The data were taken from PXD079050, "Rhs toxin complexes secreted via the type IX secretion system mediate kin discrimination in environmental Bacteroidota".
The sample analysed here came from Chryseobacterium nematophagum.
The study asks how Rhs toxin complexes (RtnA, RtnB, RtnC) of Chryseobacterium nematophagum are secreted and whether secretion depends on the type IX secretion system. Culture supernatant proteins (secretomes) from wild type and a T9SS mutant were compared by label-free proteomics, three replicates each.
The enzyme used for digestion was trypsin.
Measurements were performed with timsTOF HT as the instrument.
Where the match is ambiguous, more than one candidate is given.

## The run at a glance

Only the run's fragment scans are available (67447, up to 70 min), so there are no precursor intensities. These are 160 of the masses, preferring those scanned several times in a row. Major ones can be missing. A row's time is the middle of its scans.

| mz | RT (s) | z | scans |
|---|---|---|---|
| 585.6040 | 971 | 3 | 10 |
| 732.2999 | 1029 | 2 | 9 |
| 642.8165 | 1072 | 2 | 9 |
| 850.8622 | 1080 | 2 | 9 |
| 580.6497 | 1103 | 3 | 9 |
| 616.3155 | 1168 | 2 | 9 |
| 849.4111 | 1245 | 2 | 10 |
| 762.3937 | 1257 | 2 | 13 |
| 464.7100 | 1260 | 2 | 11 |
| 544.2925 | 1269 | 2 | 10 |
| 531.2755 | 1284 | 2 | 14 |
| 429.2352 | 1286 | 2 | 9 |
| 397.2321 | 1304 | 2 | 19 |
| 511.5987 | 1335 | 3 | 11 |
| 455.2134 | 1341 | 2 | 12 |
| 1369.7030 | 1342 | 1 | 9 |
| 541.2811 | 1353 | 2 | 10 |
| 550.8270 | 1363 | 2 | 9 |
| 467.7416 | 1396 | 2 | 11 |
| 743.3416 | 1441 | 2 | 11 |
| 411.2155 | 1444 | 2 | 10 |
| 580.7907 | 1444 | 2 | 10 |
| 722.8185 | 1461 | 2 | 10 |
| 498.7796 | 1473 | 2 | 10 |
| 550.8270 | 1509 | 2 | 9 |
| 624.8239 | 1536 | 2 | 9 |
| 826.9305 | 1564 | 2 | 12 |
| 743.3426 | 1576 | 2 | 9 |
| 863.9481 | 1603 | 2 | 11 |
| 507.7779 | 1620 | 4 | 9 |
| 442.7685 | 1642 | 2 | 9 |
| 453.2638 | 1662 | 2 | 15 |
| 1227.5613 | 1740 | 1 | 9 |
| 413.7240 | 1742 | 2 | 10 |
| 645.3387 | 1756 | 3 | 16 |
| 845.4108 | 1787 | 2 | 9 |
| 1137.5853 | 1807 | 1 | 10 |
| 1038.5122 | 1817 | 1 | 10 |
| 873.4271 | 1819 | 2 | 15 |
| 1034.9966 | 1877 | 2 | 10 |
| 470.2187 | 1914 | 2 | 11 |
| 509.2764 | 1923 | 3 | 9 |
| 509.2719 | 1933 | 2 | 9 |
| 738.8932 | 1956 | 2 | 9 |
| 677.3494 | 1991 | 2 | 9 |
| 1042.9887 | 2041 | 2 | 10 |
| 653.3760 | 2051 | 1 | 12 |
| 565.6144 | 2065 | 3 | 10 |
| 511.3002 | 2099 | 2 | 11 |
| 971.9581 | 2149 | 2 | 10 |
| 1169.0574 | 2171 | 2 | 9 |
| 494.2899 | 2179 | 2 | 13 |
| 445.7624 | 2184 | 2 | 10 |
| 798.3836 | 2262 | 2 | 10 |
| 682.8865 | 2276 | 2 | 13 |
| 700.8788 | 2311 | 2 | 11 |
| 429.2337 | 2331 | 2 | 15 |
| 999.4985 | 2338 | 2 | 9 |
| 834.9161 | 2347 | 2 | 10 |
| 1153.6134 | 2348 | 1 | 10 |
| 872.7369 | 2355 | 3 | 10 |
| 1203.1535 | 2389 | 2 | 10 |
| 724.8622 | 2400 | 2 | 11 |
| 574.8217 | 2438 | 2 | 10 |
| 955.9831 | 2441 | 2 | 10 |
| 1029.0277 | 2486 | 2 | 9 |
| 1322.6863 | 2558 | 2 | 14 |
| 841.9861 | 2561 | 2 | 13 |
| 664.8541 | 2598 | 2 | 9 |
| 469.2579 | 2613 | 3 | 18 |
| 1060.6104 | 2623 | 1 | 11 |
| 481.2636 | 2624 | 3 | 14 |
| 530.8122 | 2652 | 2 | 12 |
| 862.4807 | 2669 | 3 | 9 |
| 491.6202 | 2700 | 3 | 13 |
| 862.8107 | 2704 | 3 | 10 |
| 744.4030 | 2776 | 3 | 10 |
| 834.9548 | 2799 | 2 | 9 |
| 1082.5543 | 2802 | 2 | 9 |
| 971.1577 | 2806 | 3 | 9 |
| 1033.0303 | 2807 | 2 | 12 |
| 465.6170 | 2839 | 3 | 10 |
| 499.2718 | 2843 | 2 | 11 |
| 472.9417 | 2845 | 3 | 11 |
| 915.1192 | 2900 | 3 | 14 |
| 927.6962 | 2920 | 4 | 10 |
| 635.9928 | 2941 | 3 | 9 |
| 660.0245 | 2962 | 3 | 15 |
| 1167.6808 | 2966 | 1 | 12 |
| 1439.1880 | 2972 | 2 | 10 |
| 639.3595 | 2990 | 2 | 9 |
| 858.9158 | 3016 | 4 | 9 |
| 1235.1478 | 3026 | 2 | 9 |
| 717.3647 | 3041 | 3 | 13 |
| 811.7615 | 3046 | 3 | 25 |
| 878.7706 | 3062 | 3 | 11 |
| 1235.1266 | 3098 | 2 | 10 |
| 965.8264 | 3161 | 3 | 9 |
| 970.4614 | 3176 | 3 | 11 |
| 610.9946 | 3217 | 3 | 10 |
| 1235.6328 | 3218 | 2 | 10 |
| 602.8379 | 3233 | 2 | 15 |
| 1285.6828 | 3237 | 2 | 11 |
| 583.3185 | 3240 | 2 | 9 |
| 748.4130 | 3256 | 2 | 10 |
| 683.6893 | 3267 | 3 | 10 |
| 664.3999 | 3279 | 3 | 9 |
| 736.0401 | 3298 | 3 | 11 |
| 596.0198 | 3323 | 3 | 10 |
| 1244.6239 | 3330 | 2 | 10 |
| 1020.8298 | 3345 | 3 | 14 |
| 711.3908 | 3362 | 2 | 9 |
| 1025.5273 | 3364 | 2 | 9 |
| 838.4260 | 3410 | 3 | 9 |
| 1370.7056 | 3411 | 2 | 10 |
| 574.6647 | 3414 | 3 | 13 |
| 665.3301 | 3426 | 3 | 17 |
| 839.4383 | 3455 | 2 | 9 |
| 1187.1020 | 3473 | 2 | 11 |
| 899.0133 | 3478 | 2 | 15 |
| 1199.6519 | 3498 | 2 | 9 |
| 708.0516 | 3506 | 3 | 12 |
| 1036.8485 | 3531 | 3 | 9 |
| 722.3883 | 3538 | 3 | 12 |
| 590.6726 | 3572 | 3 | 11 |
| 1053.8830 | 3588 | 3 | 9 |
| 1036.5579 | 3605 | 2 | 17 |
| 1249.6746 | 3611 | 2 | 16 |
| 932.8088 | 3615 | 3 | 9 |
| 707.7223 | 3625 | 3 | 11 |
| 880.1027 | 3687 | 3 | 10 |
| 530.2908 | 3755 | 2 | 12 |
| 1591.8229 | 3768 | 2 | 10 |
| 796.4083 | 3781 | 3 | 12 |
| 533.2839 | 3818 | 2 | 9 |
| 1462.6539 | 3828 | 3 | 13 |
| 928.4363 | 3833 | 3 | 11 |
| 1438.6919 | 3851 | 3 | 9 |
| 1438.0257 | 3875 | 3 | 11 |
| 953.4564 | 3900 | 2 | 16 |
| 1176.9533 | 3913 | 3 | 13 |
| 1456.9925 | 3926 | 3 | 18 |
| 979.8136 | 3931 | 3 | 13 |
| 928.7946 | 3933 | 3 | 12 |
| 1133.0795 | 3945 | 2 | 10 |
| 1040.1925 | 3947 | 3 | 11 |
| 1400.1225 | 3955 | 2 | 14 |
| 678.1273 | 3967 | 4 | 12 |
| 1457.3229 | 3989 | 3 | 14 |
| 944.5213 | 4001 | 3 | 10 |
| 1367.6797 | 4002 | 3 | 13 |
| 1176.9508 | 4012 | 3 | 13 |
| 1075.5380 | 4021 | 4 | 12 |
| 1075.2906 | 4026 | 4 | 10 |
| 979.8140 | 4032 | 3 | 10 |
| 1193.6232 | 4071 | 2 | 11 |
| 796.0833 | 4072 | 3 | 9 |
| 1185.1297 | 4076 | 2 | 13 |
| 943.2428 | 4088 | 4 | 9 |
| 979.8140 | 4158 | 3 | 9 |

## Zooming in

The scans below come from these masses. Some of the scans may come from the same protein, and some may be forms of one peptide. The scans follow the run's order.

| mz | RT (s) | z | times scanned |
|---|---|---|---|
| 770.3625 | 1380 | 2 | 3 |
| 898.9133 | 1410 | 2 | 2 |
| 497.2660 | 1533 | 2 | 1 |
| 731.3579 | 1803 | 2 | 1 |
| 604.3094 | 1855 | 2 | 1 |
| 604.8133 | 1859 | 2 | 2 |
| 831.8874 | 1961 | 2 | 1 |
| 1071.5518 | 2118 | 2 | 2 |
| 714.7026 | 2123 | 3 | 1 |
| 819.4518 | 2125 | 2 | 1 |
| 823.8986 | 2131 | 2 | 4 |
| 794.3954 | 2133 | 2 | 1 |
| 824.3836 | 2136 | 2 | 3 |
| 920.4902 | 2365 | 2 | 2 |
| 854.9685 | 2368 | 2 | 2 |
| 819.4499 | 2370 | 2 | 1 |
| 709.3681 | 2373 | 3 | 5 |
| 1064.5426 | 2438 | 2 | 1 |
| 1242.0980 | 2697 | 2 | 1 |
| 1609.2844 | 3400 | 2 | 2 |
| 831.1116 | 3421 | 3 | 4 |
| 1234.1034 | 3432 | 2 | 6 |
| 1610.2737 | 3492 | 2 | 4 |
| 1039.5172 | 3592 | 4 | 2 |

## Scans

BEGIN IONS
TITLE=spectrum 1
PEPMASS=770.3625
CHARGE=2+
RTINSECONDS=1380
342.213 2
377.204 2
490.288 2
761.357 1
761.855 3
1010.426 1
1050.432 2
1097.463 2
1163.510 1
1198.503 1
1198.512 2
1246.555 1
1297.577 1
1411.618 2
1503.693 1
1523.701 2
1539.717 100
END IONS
What each peak is: b3 at 342.21 | y3 at 377.20 | y4 at 490.29 | precursor-18(2+) at 761.36 | precursor-17(2+) at 761.86 | y8 at 1010.43 | b9 at 1050.43 | y9 at 1097.46 | b10 at 1163.51 | y10 at 1198.51 | b11-18 at 1246.56 | y11 at 1297.58 | y12 at 1411.62 | precursor at 1539.72
Possible identities:
  KNVTSNC(cam)MDITEK (secure, 99%)

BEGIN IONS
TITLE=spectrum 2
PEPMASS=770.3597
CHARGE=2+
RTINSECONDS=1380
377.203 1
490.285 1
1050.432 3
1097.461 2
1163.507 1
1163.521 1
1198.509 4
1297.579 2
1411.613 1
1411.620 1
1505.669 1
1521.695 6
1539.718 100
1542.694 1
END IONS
Same precursor as scan 1 and at about the same time. Shared peaks include scan 1's b9, b10, y3, y4, y9, y10, y11 and y12.
What each peak is: y3 at 377.20 | y4 at 490.29 | b9 at 1050.43 | y9 at 1097.46 | b10 at 1163.52 | y10 at 1198.51 | y11 at 1297.58 | y12 at 1411.62 | precursor at 1539.72
Possible identities:
  KNVTSNC(cam)MDITEK (probable, 90%)

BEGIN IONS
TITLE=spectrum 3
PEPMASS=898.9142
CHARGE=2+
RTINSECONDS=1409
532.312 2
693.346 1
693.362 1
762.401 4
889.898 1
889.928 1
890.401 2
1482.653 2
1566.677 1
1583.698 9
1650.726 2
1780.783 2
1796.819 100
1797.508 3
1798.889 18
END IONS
What each peak is: y4 at 532.31 | y6 at 762.40 | precursor-18(2+) at 889.90 | precursor-17(2+) at 890.40 | y12 at 1482.65 | y13-17 at 1566.68 | y13 at 1583.70 | b14 at 1650.73 | precursor at 1796.82
Possible identities:
  NVTSNC(cam)MDITEKQEK (probable, 90%)

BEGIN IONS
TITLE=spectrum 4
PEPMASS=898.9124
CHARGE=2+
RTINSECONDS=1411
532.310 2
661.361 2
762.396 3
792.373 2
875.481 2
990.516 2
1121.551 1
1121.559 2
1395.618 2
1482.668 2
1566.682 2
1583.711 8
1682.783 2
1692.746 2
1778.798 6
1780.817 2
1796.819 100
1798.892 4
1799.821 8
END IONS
Same precursor as scan 3 and at about the same time. Shared peaks include that scan's y4, y6, y12 and y13.
What each peak is: y4 at 532.31 | y5 at 661.36 | y6 at 762.40 | y7 at 875.48 | y8 at 990.52 | y9 at 1121.55 | y11 at 1395.62 | y12 at 1482.67 | y13-17 at 1566.68 | y13 at 1583.71 | y14 at 1682.78 | precursor at 1796.82
Possible identities:
  NVTSNC(cam)MDITEKQEK (secure, 99%)

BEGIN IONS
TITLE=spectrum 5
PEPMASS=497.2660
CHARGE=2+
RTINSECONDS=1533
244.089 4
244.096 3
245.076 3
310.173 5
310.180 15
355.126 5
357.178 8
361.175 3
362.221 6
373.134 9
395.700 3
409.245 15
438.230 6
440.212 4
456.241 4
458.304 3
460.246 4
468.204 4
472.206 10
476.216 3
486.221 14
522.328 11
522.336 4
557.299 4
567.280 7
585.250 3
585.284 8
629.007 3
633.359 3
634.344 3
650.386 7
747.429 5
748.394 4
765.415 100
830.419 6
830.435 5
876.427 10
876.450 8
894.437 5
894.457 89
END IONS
What each peak is: int(ED) at 245.08 | y2 at 310.17 | int(EDQ-18) at 355.13 | int(DQI) at 357.18 | int(EDQ) at 373.13 | y3 at 409.25 | b4 at 472.21 | int(EDQI) at 486.22 | y4 at 522.33 | b5-18 at 567.28 | b5 at 585.28 | y5-17 at 633.36 | y5 at 650.39 | y6-17 at 748.39 | y6 at 765.42 | y7-18 at 876.45 | y7 at 894.46
Possible identities:
  VEDQIVYK (secure, 99%)

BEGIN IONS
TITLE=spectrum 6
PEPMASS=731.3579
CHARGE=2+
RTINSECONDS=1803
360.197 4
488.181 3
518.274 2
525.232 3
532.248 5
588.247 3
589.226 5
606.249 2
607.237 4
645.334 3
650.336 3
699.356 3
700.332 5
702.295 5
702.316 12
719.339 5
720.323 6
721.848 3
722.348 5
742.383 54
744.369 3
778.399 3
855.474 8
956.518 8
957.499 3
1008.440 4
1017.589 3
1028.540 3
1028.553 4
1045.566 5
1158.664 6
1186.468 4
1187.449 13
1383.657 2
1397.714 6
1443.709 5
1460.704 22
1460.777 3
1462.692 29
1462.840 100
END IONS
What each peak is: b5-17 at 488.18 | b6-18 at 588.25 | b6-17 at 589.23 | b6 at 606.25 | precursor-64(2+) at 699.36 | b7-17 at 702.32 | b7 at 719.34 | precursor-18(2+) at 722.35 | y9 at 957.50 | y10 at 1028.54
Possible identities:
  TGQM(ox)ATIPIGDEGR (probable, 90%)

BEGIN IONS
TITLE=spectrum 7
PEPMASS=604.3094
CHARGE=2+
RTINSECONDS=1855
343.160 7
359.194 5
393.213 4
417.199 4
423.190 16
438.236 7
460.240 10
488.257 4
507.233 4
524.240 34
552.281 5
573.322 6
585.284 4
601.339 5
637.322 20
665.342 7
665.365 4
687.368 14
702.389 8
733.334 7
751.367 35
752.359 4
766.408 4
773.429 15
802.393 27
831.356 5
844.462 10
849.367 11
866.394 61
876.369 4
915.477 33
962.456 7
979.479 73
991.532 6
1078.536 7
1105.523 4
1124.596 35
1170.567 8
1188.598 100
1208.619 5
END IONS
What each peak is: y4 at 488.26 | y10-17(2+) at 552.28 | y5 at 601.34 | y6 at 702.39 | y7 at 773.43 | y8 at 844.46 | b9 at 962.46 | y9 at 991.53
Possible identities:
  SEFAATLQNAR (probable, 90%)
Probably mixed in: QVLDNLTM(ox)EK (2+), giving y3 at 423.19 | y4 at 524.24 | y5 at 637.32 | y6 at 751.37 | y7 at 866.39 | y8 at 979.48

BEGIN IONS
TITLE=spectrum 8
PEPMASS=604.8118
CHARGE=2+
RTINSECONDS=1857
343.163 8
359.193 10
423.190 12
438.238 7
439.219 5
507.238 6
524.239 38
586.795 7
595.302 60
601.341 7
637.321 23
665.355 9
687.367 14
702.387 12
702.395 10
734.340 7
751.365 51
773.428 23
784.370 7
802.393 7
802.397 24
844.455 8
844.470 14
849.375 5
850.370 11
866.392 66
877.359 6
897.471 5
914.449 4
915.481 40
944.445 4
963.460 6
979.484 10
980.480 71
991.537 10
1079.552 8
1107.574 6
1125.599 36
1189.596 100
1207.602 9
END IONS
What each peak is: precursor-18(2+) at 595.30 | y5 at 601.34 | y6 at 702.39 | y7 at 773.43 | y8 at 844.47 | b9-18 at 944.45 | y9 at 991.54 | precursor at 1207.60
Possible identities:
  SEFAATLQNAR at M+1 (probable, 85%)

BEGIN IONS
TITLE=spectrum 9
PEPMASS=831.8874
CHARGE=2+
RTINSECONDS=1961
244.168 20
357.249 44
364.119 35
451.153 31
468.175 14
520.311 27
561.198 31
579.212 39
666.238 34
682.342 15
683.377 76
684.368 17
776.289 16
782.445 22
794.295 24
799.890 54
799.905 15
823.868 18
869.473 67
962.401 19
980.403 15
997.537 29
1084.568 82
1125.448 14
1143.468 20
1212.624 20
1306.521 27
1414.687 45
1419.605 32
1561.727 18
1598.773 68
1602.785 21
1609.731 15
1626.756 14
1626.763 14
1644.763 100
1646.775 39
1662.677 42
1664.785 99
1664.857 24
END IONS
What each peak is: y2 at 244.17 | y3 at 357.25 | b3 at 364.12 | b4 at 451.15 | y4 at 520.31 | b5-18 at 561.20 | b5 at 579.21 | b6 at 666.24 | y5 at 683.38 | b7-18 at 776.29 | y6 at 782.45 | b7 at 794.30 | precursor-64(2+) at 799.89 | y7 at 869.47 | b9-18 at 962.40 | b9 at 980.40 | y8 at 997.54 | y9 at 1084.57 | b10-18 at 1125.45 | b10 at 1143.47 | y10 at 1212.62 | b11 at 1306.52 | y12 at 1414.69 | b12 at 1419.61 | y13 at 1561.73
Possible identities:
  TM(ox)DSQSQSVYYLPK (secure, 99%)

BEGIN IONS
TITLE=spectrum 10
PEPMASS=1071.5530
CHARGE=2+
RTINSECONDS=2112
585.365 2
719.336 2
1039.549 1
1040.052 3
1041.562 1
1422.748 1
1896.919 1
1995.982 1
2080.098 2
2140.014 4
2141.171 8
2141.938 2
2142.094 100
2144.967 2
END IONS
What each peak is: y5 at 585.37 | b7 at 719.34 | precursor-64(2+) at 1039.55 | precursor-64(2+) isotope at 1040.05 | y9 at 1041.56 | b18 at 1896.92 | b19 at 1995.98 | precursor at 2142.09
Possible identities:
  TGQM(ox)ATIPIGDEGRNPIEVK (probable, 90%)

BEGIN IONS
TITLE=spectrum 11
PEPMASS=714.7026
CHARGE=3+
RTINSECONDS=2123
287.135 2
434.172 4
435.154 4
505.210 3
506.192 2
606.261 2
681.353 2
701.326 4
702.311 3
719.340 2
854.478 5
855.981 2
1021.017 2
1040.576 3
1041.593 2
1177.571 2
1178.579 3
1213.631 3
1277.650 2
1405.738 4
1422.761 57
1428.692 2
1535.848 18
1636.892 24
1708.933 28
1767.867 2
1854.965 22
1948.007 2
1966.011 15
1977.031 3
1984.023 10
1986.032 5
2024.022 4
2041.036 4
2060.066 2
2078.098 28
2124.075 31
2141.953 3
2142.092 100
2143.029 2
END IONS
What each peak is: b3 at 287.14 | b4 at 434.17 | b5 at 505.21 | b6 at 606.26 | b7-18 at 701.33 | b7-17 at 702.31 | b7 at 719.34 | y16(2+) at 854.48 | y9 at 1040.58 | y13-17 at 1405.74 | y13 at 1422.76 | y14 at 1535.85 | y15 at 1636.89 | y17 at 1854.97 | y18-17 at 1966.01
Possible identities:
  TGQM(ox)ATIPIGDQGRNPIEVK at M+1 (uncertain, 50%)
  TGQM(ox)ATIPIGDEGRNPIEVK (uncertain, 40%)
Different peptides fit this precursor.

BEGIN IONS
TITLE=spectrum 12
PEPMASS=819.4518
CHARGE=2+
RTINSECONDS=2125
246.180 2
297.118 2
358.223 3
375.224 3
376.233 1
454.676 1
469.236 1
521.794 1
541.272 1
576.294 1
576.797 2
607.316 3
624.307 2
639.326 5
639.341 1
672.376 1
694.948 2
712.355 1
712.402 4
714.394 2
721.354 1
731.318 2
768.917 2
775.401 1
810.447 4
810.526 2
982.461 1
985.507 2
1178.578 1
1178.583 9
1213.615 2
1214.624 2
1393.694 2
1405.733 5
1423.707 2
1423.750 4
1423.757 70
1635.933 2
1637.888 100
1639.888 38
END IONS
What each peak is: y2 at 246.18 | y3 at 375.22 | y11(2+) at 607.32 | y14(2+) at 768.92 | precursor-18(2+) at 810.45 | y11 at 1213.62 | y11 isotope at 1214.62 | y13-18 at 1405.73 | y13 at 1423.76 | precursor at 1637.89
Possible identities:
  TIPIGDEGRNPIEVK (outside chance, 35%)

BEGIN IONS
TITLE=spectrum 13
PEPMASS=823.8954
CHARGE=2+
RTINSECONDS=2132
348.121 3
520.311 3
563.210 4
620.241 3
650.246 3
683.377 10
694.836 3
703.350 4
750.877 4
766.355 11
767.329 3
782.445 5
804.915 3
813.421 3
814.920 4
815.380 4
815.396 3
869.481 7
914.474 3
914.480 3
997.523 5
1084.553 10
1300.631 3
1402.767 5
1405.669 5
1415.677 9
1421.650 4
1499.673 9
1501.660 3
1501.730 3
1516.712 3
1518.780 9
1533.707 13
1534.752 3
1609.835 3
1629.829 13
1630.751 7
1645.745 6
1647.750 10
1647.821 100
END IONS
Relative to scan 9, the neutral mass is about 15.98 Da lighter. Shared peaks include that scan's y4, y5, y6, y7, y8 and y9. Shifted by that mass: scan 9's b6 to 650.25.
What each peak is: b3 at 348.12 | y4 at 520.31 | b5 at 563.21 | b6 at 650.25 | y5 at 683.38 | y6 at 782.45 | precursor-17(2+) at 815.38 | y7 at 869.48 | y8 at 997.52 | y9 at 1084.55
Possible identities:
  TMDSQSQSVYYLPK (secure, 99%)

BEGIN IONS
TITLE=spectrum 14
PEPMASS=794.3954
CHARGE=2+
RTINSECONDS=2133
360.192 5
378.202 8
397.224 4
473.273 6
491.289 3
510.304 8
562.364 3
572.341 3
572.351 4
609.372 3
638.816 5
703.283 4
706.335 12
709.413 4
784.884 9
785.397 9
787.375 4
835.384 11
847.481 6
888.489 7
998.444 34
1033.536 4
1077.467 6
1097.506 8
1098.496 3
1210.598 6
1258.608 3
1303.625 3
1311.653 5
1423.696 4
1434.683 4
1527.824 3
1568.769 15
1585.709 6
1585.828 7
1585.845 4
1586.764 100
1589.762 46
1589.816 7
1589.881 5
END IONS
What each peak is: b3-18 at 360.19 | b3 at 378.20 | b4-18 at 473.27 | b4 at 491.29 | b5-18 at 572.34 | y7 at 706.34 | precursor-18(2+) at 785.40 | y8 at 835.38 | y9 at 998.44 | y10 at 1097.51 | y11 at 1210.60 | y12 at 1311.65 | b13-18 at 1423.70
Possible identities:
  LYTLVYESNESAAK (probable, 90%)

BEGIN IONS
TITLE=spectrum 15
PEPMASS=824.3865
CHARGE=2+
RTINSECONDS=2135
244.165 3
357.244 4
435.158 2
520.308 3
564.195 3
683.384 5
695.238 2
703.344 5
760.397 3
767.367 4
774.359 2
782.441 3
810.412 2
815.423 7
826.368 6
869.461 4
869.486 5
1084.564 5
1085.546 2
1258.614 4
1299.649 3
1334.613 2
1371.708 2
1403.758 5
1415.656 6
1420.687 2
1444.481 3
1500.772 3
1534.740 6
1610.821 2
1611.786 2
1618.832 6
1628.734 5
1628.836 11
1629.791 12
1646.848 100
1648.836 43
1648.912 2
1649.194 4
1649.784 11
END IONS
Compared with scan 13, the neutral mass is about 0.98 Da heavier. The peaks in common include that scan's y4, y5, y6, y7 and y9. Shifted by that mass: that scan's b5 to 564.20.
What each peak is: y2 at 244.17 | y3 at 357.24 | b4 at 435.16 | y4 at 520.31 | b5 at 564.20 | y5 at 683.38 | y6 at 782.44 | y7 at 869.49 | y9 at 1084.56 | y12 at 1415.66
Possible identities:
  TMDSQ(deam)SQSVYYLPK (probable, 85%)

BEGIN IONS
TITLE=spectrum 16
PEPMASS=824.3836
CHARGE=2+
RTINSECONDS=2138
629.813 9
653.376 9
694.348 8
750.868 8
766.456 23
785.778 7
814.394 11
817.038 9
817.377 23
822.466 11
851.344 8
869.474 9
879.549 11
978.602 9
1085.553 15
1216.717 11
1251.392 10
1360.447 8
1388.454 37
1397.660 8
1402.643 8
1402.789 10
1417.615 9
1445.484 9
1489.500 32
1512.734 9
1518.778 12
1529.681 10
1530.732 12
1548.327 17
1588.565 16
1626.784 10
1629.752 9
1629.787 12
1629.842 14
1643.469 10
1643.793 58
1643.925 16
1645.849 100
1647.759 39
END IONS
What each peak is: y7 at 869.47 | y9 at 1085.55 | y12-18 at 1397.66 | y13-17 at 1529.68 | precursor at 1647.76
Possible identities:
  TMDSQSQ(deam)SVYYLPK (uncertain, 55%)

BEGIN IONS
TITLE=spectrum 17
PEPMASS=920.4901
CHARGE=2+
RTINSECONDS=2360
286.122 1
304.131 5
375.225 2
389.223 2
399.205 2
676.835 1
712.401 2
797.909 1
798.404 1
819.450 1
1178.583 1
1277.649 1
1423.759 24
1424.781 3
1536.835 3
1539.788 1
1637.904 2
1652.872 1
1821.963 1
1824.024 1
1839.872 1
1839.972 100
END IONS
What each peak is: b3-18 at 286.12 | b3 at 304.13 | y3 at 375.23 | b4-18 at 399.21 | b13(2+) at 676.84 | b15(2+) at 797.91 | b15(2+) isotope at 798.40 | y15(2+) at 819.45 | y13 at 1423.76 | y14 at 1536.84 | y15 at 1637.90 | precursor at 1839.97
Possible identities:
  MATIPIGDEGRNPIEVK (probable, 90%)

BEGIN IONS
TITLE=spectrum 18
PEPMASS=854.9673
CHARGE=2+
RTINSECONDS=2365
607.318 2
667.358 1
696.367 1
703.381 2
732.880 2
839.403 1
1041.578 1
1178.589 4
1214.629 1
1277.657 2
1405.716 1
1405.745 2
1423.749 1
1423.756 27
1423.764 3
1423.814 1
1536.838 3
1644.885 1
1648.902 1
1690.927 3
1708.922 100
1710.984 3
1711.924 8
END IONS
What each peak is: y11(2+) at 607.32 | y13-18(2+) at 703.38 | y9 at 1041.58 | y13-18 at 1405.75 | y13 at 1423.76 | y14 at 1536.84 | precursor at 1708.92
Possible identities:
  ATIPIGDEGRNPIEVK (probable, 85%)

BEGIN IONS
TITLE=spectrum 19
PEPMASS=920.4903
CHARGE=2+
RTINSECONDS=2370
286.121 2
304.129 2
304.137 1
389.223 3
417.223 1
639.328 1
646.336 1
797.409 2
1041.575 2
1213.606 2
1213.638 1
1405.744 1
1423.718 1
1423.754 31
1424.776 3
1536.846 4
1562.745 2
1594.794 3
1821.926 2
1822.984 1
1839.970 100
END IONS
The same precursor as scan 17 and at about the same time. Recurring here: that scan's b3, y13 and y14.
What each peak is: b3-18 at 286.12 | b3 at 304.13 | a4 at 389.22 | b4 at 417.22 | y9 at 1041.58 | y11 at 1213.61 | y13-18 at 1405.74 | y13 at 1423.75 | y14 at 1536.85 | b15 at 1594.79 | precursor at 1839.97
Possible identities:
  MATIPIGDEGRNPIEVK (probable, 90%)

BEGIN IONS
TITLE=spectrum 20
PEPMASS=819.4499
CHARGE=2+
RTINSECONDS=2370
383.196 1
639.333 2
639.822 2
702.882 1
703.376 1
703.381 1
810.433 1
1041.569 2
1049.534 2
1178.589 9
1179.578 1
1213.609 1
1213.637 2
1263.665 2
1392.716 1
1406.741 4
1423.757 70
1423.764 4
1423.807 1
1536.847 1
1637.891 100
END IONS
Against scan 18, this peptide measures about 71.03 Da lighter. Recurring here: scan 18's y9, y13 and y14.
What each peak is: int(PIGD) at 383.20 | y13-18(2+) at 703.38 | precursor-18(2+) at 810.43 | y9 at 1041.57 | y11 at 1213.61 | b12 at 1263.67 | b13 at 1392.72 | y13-17 at 1406.74 | y13 at 1423.76 | y14 at 1536.85 | precursor at 1637.89
Possible identities:
  TIPIGDEGRNPIEVK (probable, 90%)

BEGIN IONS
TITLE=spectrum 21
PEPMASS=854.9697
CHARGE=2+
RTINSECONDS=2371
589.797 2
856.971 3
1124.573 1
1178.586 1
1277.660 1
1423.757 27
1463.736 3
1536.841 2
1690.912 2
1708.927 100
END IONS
Relative to scan 20, this peptide measures about 71.04 Da heavier. The peaks in common include that scan's y13 and y14. Moved by the same mass: that scan's b13 to 1463.74 (b14 here).
What each peak is: b11 at 1124.57 | y13 at 1423.76 | b14 at 1463.74 | y14 at 1536.84 | precursor at 1708.93
Possible identities:
  ATIPIGDEGRNPIEVK (probable, 90%)

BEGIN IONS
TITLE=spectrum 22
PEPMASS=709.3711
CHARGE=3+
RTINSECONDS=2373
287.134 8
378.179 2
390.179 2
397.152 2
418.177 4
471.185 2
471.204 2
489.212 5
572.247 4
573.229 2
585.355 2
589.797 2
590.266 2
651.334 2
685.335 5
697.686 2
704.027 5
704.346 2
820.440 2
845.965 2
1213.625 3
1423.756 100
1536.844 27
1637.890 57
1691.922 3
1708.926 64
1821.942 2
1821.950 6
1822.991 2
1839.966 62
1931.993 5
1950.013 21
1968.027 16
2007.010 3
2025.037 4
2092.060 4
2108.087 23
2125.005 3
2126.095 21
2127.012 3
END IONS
Against scan 19, this peptide measures about 286.13 Da heavier. Shared peaks include that scan's y11, y13 and y14. Moved by the same mass: scan 19's b3 to 590.27 (b6 here).
What each peak is: b3 at 287.13 | a4 at 390.18 | b4 at 418.18 | b5-18 at 471.20 | b5 at 489.21 | b6-18 at 572.25 | b6-17 at 573.23 | y5 at 585.36 | b6 at 590.27 | b7-18 at 685.34 | y16-18(2+) at 845.97 | y11 at 1213.63 | y13 at 1423.76 | y14 at 1536.84 | y15 at 1637.89 | y16 at 1708.93 | y17-18 at 1821.95 | y17 at 1839.97 | y18-18 at 1950.01 | y18 at 1968.03 | y19 at 2025.04 | precursor at 2126.10
Possible identities:
  TGQMATIPIGDEGRNPIEVK (probable, 90%)

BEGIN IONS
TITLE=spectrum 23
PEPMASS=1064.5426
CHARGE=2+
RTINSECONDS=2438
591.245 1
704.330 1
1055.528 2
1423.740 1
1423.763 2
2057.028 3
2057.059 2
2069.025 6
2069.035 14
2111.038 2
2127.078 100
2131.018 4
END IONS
What each peak is: b6 at 591.25 | b7 at 704.33 | precursor-17(2+) at 1055.53 | y13 at 1423.76 | precursor at 2127.08
Possible identities:
  TGQ(deam)MATIPIGDEGRNPIEVK at M+1 (uncertain, 55%)

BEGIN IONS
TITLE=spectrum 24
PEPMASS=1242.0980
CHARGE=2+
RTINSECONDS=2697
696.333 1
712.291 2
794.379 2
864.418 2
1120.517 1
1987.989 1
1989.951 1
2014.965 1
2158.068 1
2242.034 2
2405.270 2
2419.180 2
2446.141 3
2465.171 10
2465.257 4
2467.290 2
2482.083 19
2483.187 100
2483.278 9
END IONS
What each peak is: b8-17 at 696.33 | y7 at 794.38 | b21-18 at 1989.95 | y23 at 2242.03 | precursor at 2483.19
Possible identities:
  QLGGNATAGLEASM(ox)STLAGNFDSVR (uncertain, 60%)

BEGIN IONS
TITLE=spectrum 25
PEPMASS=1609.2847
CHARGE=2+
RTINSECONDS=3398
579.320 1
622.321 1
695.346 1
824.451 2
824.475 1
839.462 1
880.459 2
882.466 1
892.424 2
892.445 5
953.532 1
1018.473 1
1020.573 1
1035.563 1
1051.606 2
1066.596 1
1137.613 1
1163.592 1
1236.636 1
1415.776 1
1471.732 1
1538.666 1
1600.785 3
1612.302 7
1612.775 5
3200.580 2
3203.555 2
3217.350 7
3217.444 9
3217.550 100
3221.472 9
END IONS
What each peak is: b8 at 824.45 | y7 at 880.46 | y16(2+) at 892.42 | b10 at 1051.61 | precursor-17(2+) at 1600.79 | precursor at 3217.55
Possible identities:
  VQNALGQIINGYYDSGTNFPANYSIDVQR (uncertain, 60%)

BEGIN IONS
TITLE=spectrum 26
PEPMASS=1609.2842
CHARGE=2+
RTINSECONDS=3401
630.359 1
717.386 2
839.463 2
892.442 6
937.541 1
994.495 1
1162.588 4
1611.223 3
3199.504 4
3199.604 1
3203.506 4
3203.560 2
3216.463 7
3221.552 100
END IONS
What each peak is: y5 at 630.36 | y6 at 717.39 | b9 at 937.54 | y8 at 994.50 | y10 at 1162.59
Possible identities:
  VQNALGQIINGYYDSGTNFPANYSIDVQR (uncertain, 60%)

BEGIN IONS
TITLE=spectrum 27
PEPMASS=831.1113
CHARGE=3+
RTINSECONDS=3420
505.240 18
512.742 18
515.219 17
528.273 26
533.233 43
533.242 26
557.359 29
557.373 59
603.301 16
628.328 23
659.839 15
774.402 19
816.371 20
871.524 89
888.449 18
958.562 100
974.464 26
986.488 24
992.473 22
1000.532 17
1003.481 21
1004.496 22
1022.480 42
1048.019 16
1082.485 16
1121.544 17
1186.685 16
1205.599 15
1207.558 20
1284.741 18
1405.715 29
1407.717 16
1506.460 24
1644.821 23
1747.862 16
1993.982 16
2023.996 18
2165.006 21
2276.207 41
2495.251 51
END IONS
What each peak is: a5 at 505.24 | b5-18 at 515.22 | b5 at 533.23 | y5 at 557.36 | y8 at 871.52 | y9 at 958.56 | b11 at 1207.56 | y12 at 1284.74 | y21 at 2276.21
Possible identities:
  TNPGYPIEYTAVNISSNLPVTIK (probable, 90%)

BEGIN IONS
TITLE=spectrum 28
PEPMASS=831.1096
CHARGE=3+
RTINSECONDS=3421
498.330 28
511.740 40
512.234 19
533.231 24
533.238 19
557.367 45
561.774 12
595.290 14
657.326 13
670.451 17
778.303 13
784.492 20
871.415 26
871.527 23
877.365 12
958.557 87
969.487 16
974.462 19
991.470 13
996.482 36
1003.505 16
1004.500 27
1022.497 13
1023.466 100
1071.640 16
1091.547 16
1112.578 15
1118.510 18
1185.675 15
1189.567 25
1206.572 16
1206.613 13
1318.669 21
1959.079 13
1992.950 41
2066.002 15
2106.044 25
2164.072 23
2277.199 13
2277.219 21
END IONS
Same precursor as scan 27 and at about the same time. Recurring here: scan 27's b5, y5, y8 and y9.
What each peak is: b5 at 533.24 | y5 at 557.37 | int(PGYPIE) at 657.33 | y6 at 670.45 | y7 at 784.49 | y8 at 871.53 | y9 at 958.56 | y10 at 1071.64 | b10-18 at 1118.51 | y11 at 1185.68 | y18 at 1959.08
Possible identities:
  TNPGYPIEYTAVNISSNLPVTIK (probable, 90%)

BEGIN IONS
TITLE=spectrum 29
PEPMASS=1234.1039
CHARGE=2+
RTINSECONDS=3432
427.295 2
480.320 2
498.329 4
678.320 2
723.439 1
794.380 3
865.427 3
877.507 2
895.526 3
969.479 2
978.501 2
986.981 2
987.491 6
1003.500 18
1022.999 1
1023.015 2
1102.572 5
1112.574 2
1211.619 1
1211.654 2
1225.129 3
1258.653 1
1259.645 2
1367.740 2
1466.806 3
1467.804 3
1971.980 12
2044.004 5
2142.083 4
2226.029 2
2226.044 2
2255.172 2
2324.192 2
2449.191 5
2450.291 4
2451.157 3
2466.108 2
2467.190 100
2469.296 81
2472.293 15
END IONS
What each peak is: y7 at 794.38 | y8 at 865.43 | y9 at 978.50 | y23 at 2226.04 | precursor at 2467.19
Possible identities:
  QLGGNATAGLEASMSTLAGNFDSVR (uncertain, 60%)

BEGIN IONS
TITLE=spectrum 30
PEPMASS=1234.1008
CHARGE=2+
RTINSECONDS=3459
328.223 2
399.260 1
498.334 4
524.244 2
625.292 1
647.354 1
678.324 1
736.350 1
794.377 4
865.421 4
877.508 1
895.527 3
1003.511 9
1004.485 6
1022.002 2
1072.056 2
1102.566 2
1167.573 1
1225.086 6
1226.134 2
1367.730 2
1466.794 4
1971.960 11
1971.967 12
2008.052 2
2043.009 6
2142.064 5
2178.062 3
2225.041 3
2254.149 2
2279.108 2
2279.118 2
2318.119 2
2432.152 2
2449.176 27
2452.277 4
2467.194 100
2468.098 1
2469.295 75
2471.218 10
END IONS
What each peak is: b6-17 at 524.24 | b7-17 at 625.29 | y7 at 794.38 | y8 at 865.42 | precursor-18(2+) at 1225.09 | precursor at 2467.19
Possible identities:
  QLGGNATAGLEASMSTLAGNFDSVR (uncertain, 60%)

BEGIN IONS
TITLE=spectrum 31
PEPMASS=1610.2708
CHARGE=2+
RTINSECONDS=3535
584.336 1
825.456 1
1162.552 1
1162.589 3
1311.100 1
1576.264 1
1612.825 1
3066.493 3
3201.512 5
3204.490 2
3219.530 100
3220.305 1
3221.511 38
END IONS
What each peak is: b8 at 825.46 | y10 at 1162.59 | precursor at 3219.53
Possible identities:
  VQ(deam)NALGQIIN(deam)GYYDSGTNFPANYSIDVQR (outside chance, 15%)
  VQN(deam)ALGQIIN(deam)GYYDSGTNFPANYSIDVQR (outside chance, 10%)
  VQNALGQ(deam)IIN(deam)GYYDSGTNFPANYSIDVQR (outside chance, 10%)
Positional isomers that this scan does not fully resolve.

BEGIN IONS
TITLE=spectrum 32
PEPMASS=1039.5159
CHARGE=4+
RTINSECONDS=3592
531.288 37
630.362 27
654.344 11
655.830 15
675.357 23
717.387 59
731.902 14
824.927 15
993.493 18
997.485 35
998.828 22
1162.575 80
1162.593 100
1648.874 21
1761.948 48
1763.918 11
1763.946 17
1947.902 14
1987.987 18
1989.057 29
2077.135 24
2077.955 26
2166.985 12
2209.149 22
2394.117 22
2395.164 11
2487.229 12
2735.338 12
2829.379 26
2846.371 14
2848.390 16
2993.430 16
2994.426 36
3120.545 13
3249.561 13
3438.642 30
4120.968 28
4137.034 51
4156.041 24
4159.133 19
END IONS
What each peak is: y5 at 630.36 | y6 at 717.39 | b16(2+) at 824.93 | y10 at 1162.59 | b16 at 1648.87 | b17 at 1761.95 | b19 at 1989.06 | y19 at 2166.99 | b21 at 2209.15 | y21 at 2394.12 | b23 at 2487.23 | b27-17 at 2829.38 | b27 at 2846.37 | b28 at 2993.43 | b28 isotope at 2994.43 | b32 at 3438.64
Possible identities:
  TIENPTPGKVQNALGQIINGYYDSGTNFPANYSIDVQR (uncertain, 60%)

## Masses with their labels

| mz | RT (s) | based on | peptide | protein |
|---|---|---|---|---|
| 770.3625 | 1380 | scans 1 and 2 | KNVTSNC(cam)MDITEK | Thiol-activated cytolysin (A0A3M7LHV7) |
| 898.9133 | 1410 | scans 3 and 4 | NVTSNC(cam)MDITEKQEK | Thiol-activated cytolysin (A0A3M7LHV7) |
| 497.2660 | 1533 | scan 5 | VEDQIVYK | Thiol-activated cytolysin (A0A3M7LHV7) |
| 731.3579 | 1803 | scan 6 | TGQM(ox)ATIPIGDEGR | Thiol-activated cytolysin (A0A3M7LHV7) |
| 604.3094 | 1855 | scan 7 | SEFAATLQNAR | Thiol-activated cytolysin (A0A3M7LHV7) |
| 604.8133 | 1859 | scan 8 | SEFAATLQNAR at M+1 | Thiol-activated cytolysin (A0A3M7LHV7) |
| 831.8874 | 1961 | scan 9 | TM(ox)DSQSQSVYYLPK | Thiol-activated cytolysin (A0A3M7LHV7) |
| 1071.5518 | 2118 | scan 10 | TGQM(ox)ATIPIGDEGRNPIEVK | Thiol-activated cytolysin (A0A3M7LHV7) |
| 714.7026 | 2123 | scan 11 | TGQM(ox)ATIPIGDQGRNPIEVK at M+1 (only a guess) | Streptolysin O (A0A3M7LGB3), if the peptide is right |
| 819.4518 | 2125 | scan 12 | TIPIGDEGRNPIEVK (only a guess) | Thiol-activated cytolysin (A0A3M7LHV7), if the peptide is right |
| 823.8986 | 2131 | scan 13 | TMDSQSQSVYYLPK | Thiol-activated cytolysin (A0A3M7LHV7) |
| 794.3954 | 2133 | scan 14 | LYTLVYESNESAAK | Thiol-activated cytolysin (A0A3M7LHV7) |
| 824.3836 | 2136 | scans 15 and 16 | TMDSQ(deam)SQSVYYLPK | Thiol-activated cytolysin (A0A3M7LHV7) |
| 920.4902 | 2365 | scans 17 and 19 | MATIPIGDEGRNPIEVK | Thiol-activated cytolysin (A0A3M7LHV7) |
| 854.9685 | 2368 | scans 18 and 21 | ATIPIGDEGRNPIEVK | Thiol-activated cytolysin (A0A3M7LHV7) |
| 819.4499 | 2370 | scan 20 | TIPIGDEGRNPIEVK | Thiol-activated cytolysin (A0A3M7LHV7) |
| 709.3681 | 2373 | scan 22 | TGQMATIPIGDEGRNPIEVK | Thiol-activated cytolysin (A0A3M7LHV7) |
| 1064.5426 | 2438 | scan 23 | TGQ(deam)MATIPIGDEGRNPIEVK at M+1 (uncertain) | Thiol-activated cytolysin (A0A3M7LHV7), if the peptide is right |
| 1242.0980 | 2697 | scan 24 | QLGGNATAGLEASM(ox)STLAGNFDSVR (uncertain) | Thiol-activated cytolysin (A0A3M7LHV7), if the peptide is right |
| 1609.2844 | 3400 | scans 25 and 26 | VQNALGQIINGYYDSGTNFPANYSIDVQR (uncertain) | Thiol-activated cytolysin (A0A3M7LHV7), if the peptide is right |
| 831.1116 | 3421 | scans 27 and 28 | TNPGYPIEYTAVNISSNLPVTIK | Thiol-activated cytolysin (A0A3M7LHV7) |
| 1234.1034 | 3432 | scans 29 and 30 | QLGGNATAGLEASMSTLAGNFDSVR (uncertain) | Thiol-activated cytolysin (A0A3M7LHV7), if the peptide is right |
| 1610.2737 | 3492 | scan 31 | VQ(deam)NALGQIIN(deam)GYYDSGTNFPANYSIDVQR (only a guess) | Thiol-activated cytolysin (A0A3M7LHV7), if the peptide is right |
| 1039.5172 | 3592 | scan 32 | TIENPTPGKVQNALGQIINGYYDSGTNFPANYSIDVQR (uncertain) | Thiol-activated cytolysin (A0A3M7LHV7), if the peptide is right |

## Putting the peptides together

- Scans 1, 2, 3, 4, 5, 6, 7, 8, 9, 10, 13, 14, 15, 17, 18, 19, 20, 21, 22, 27 and 28: 12 peptides of Thiol-activated cytolysin (D1632_04095, A0A3M7LHV7). These scans cover residues 62-77, 105-124, 270-283, 305-315, 356-386 and 411-424 of its 528 residues. Scans 12, 16, 23, 24, 25, 26, 29, 30, 31 and 32 may belong here too.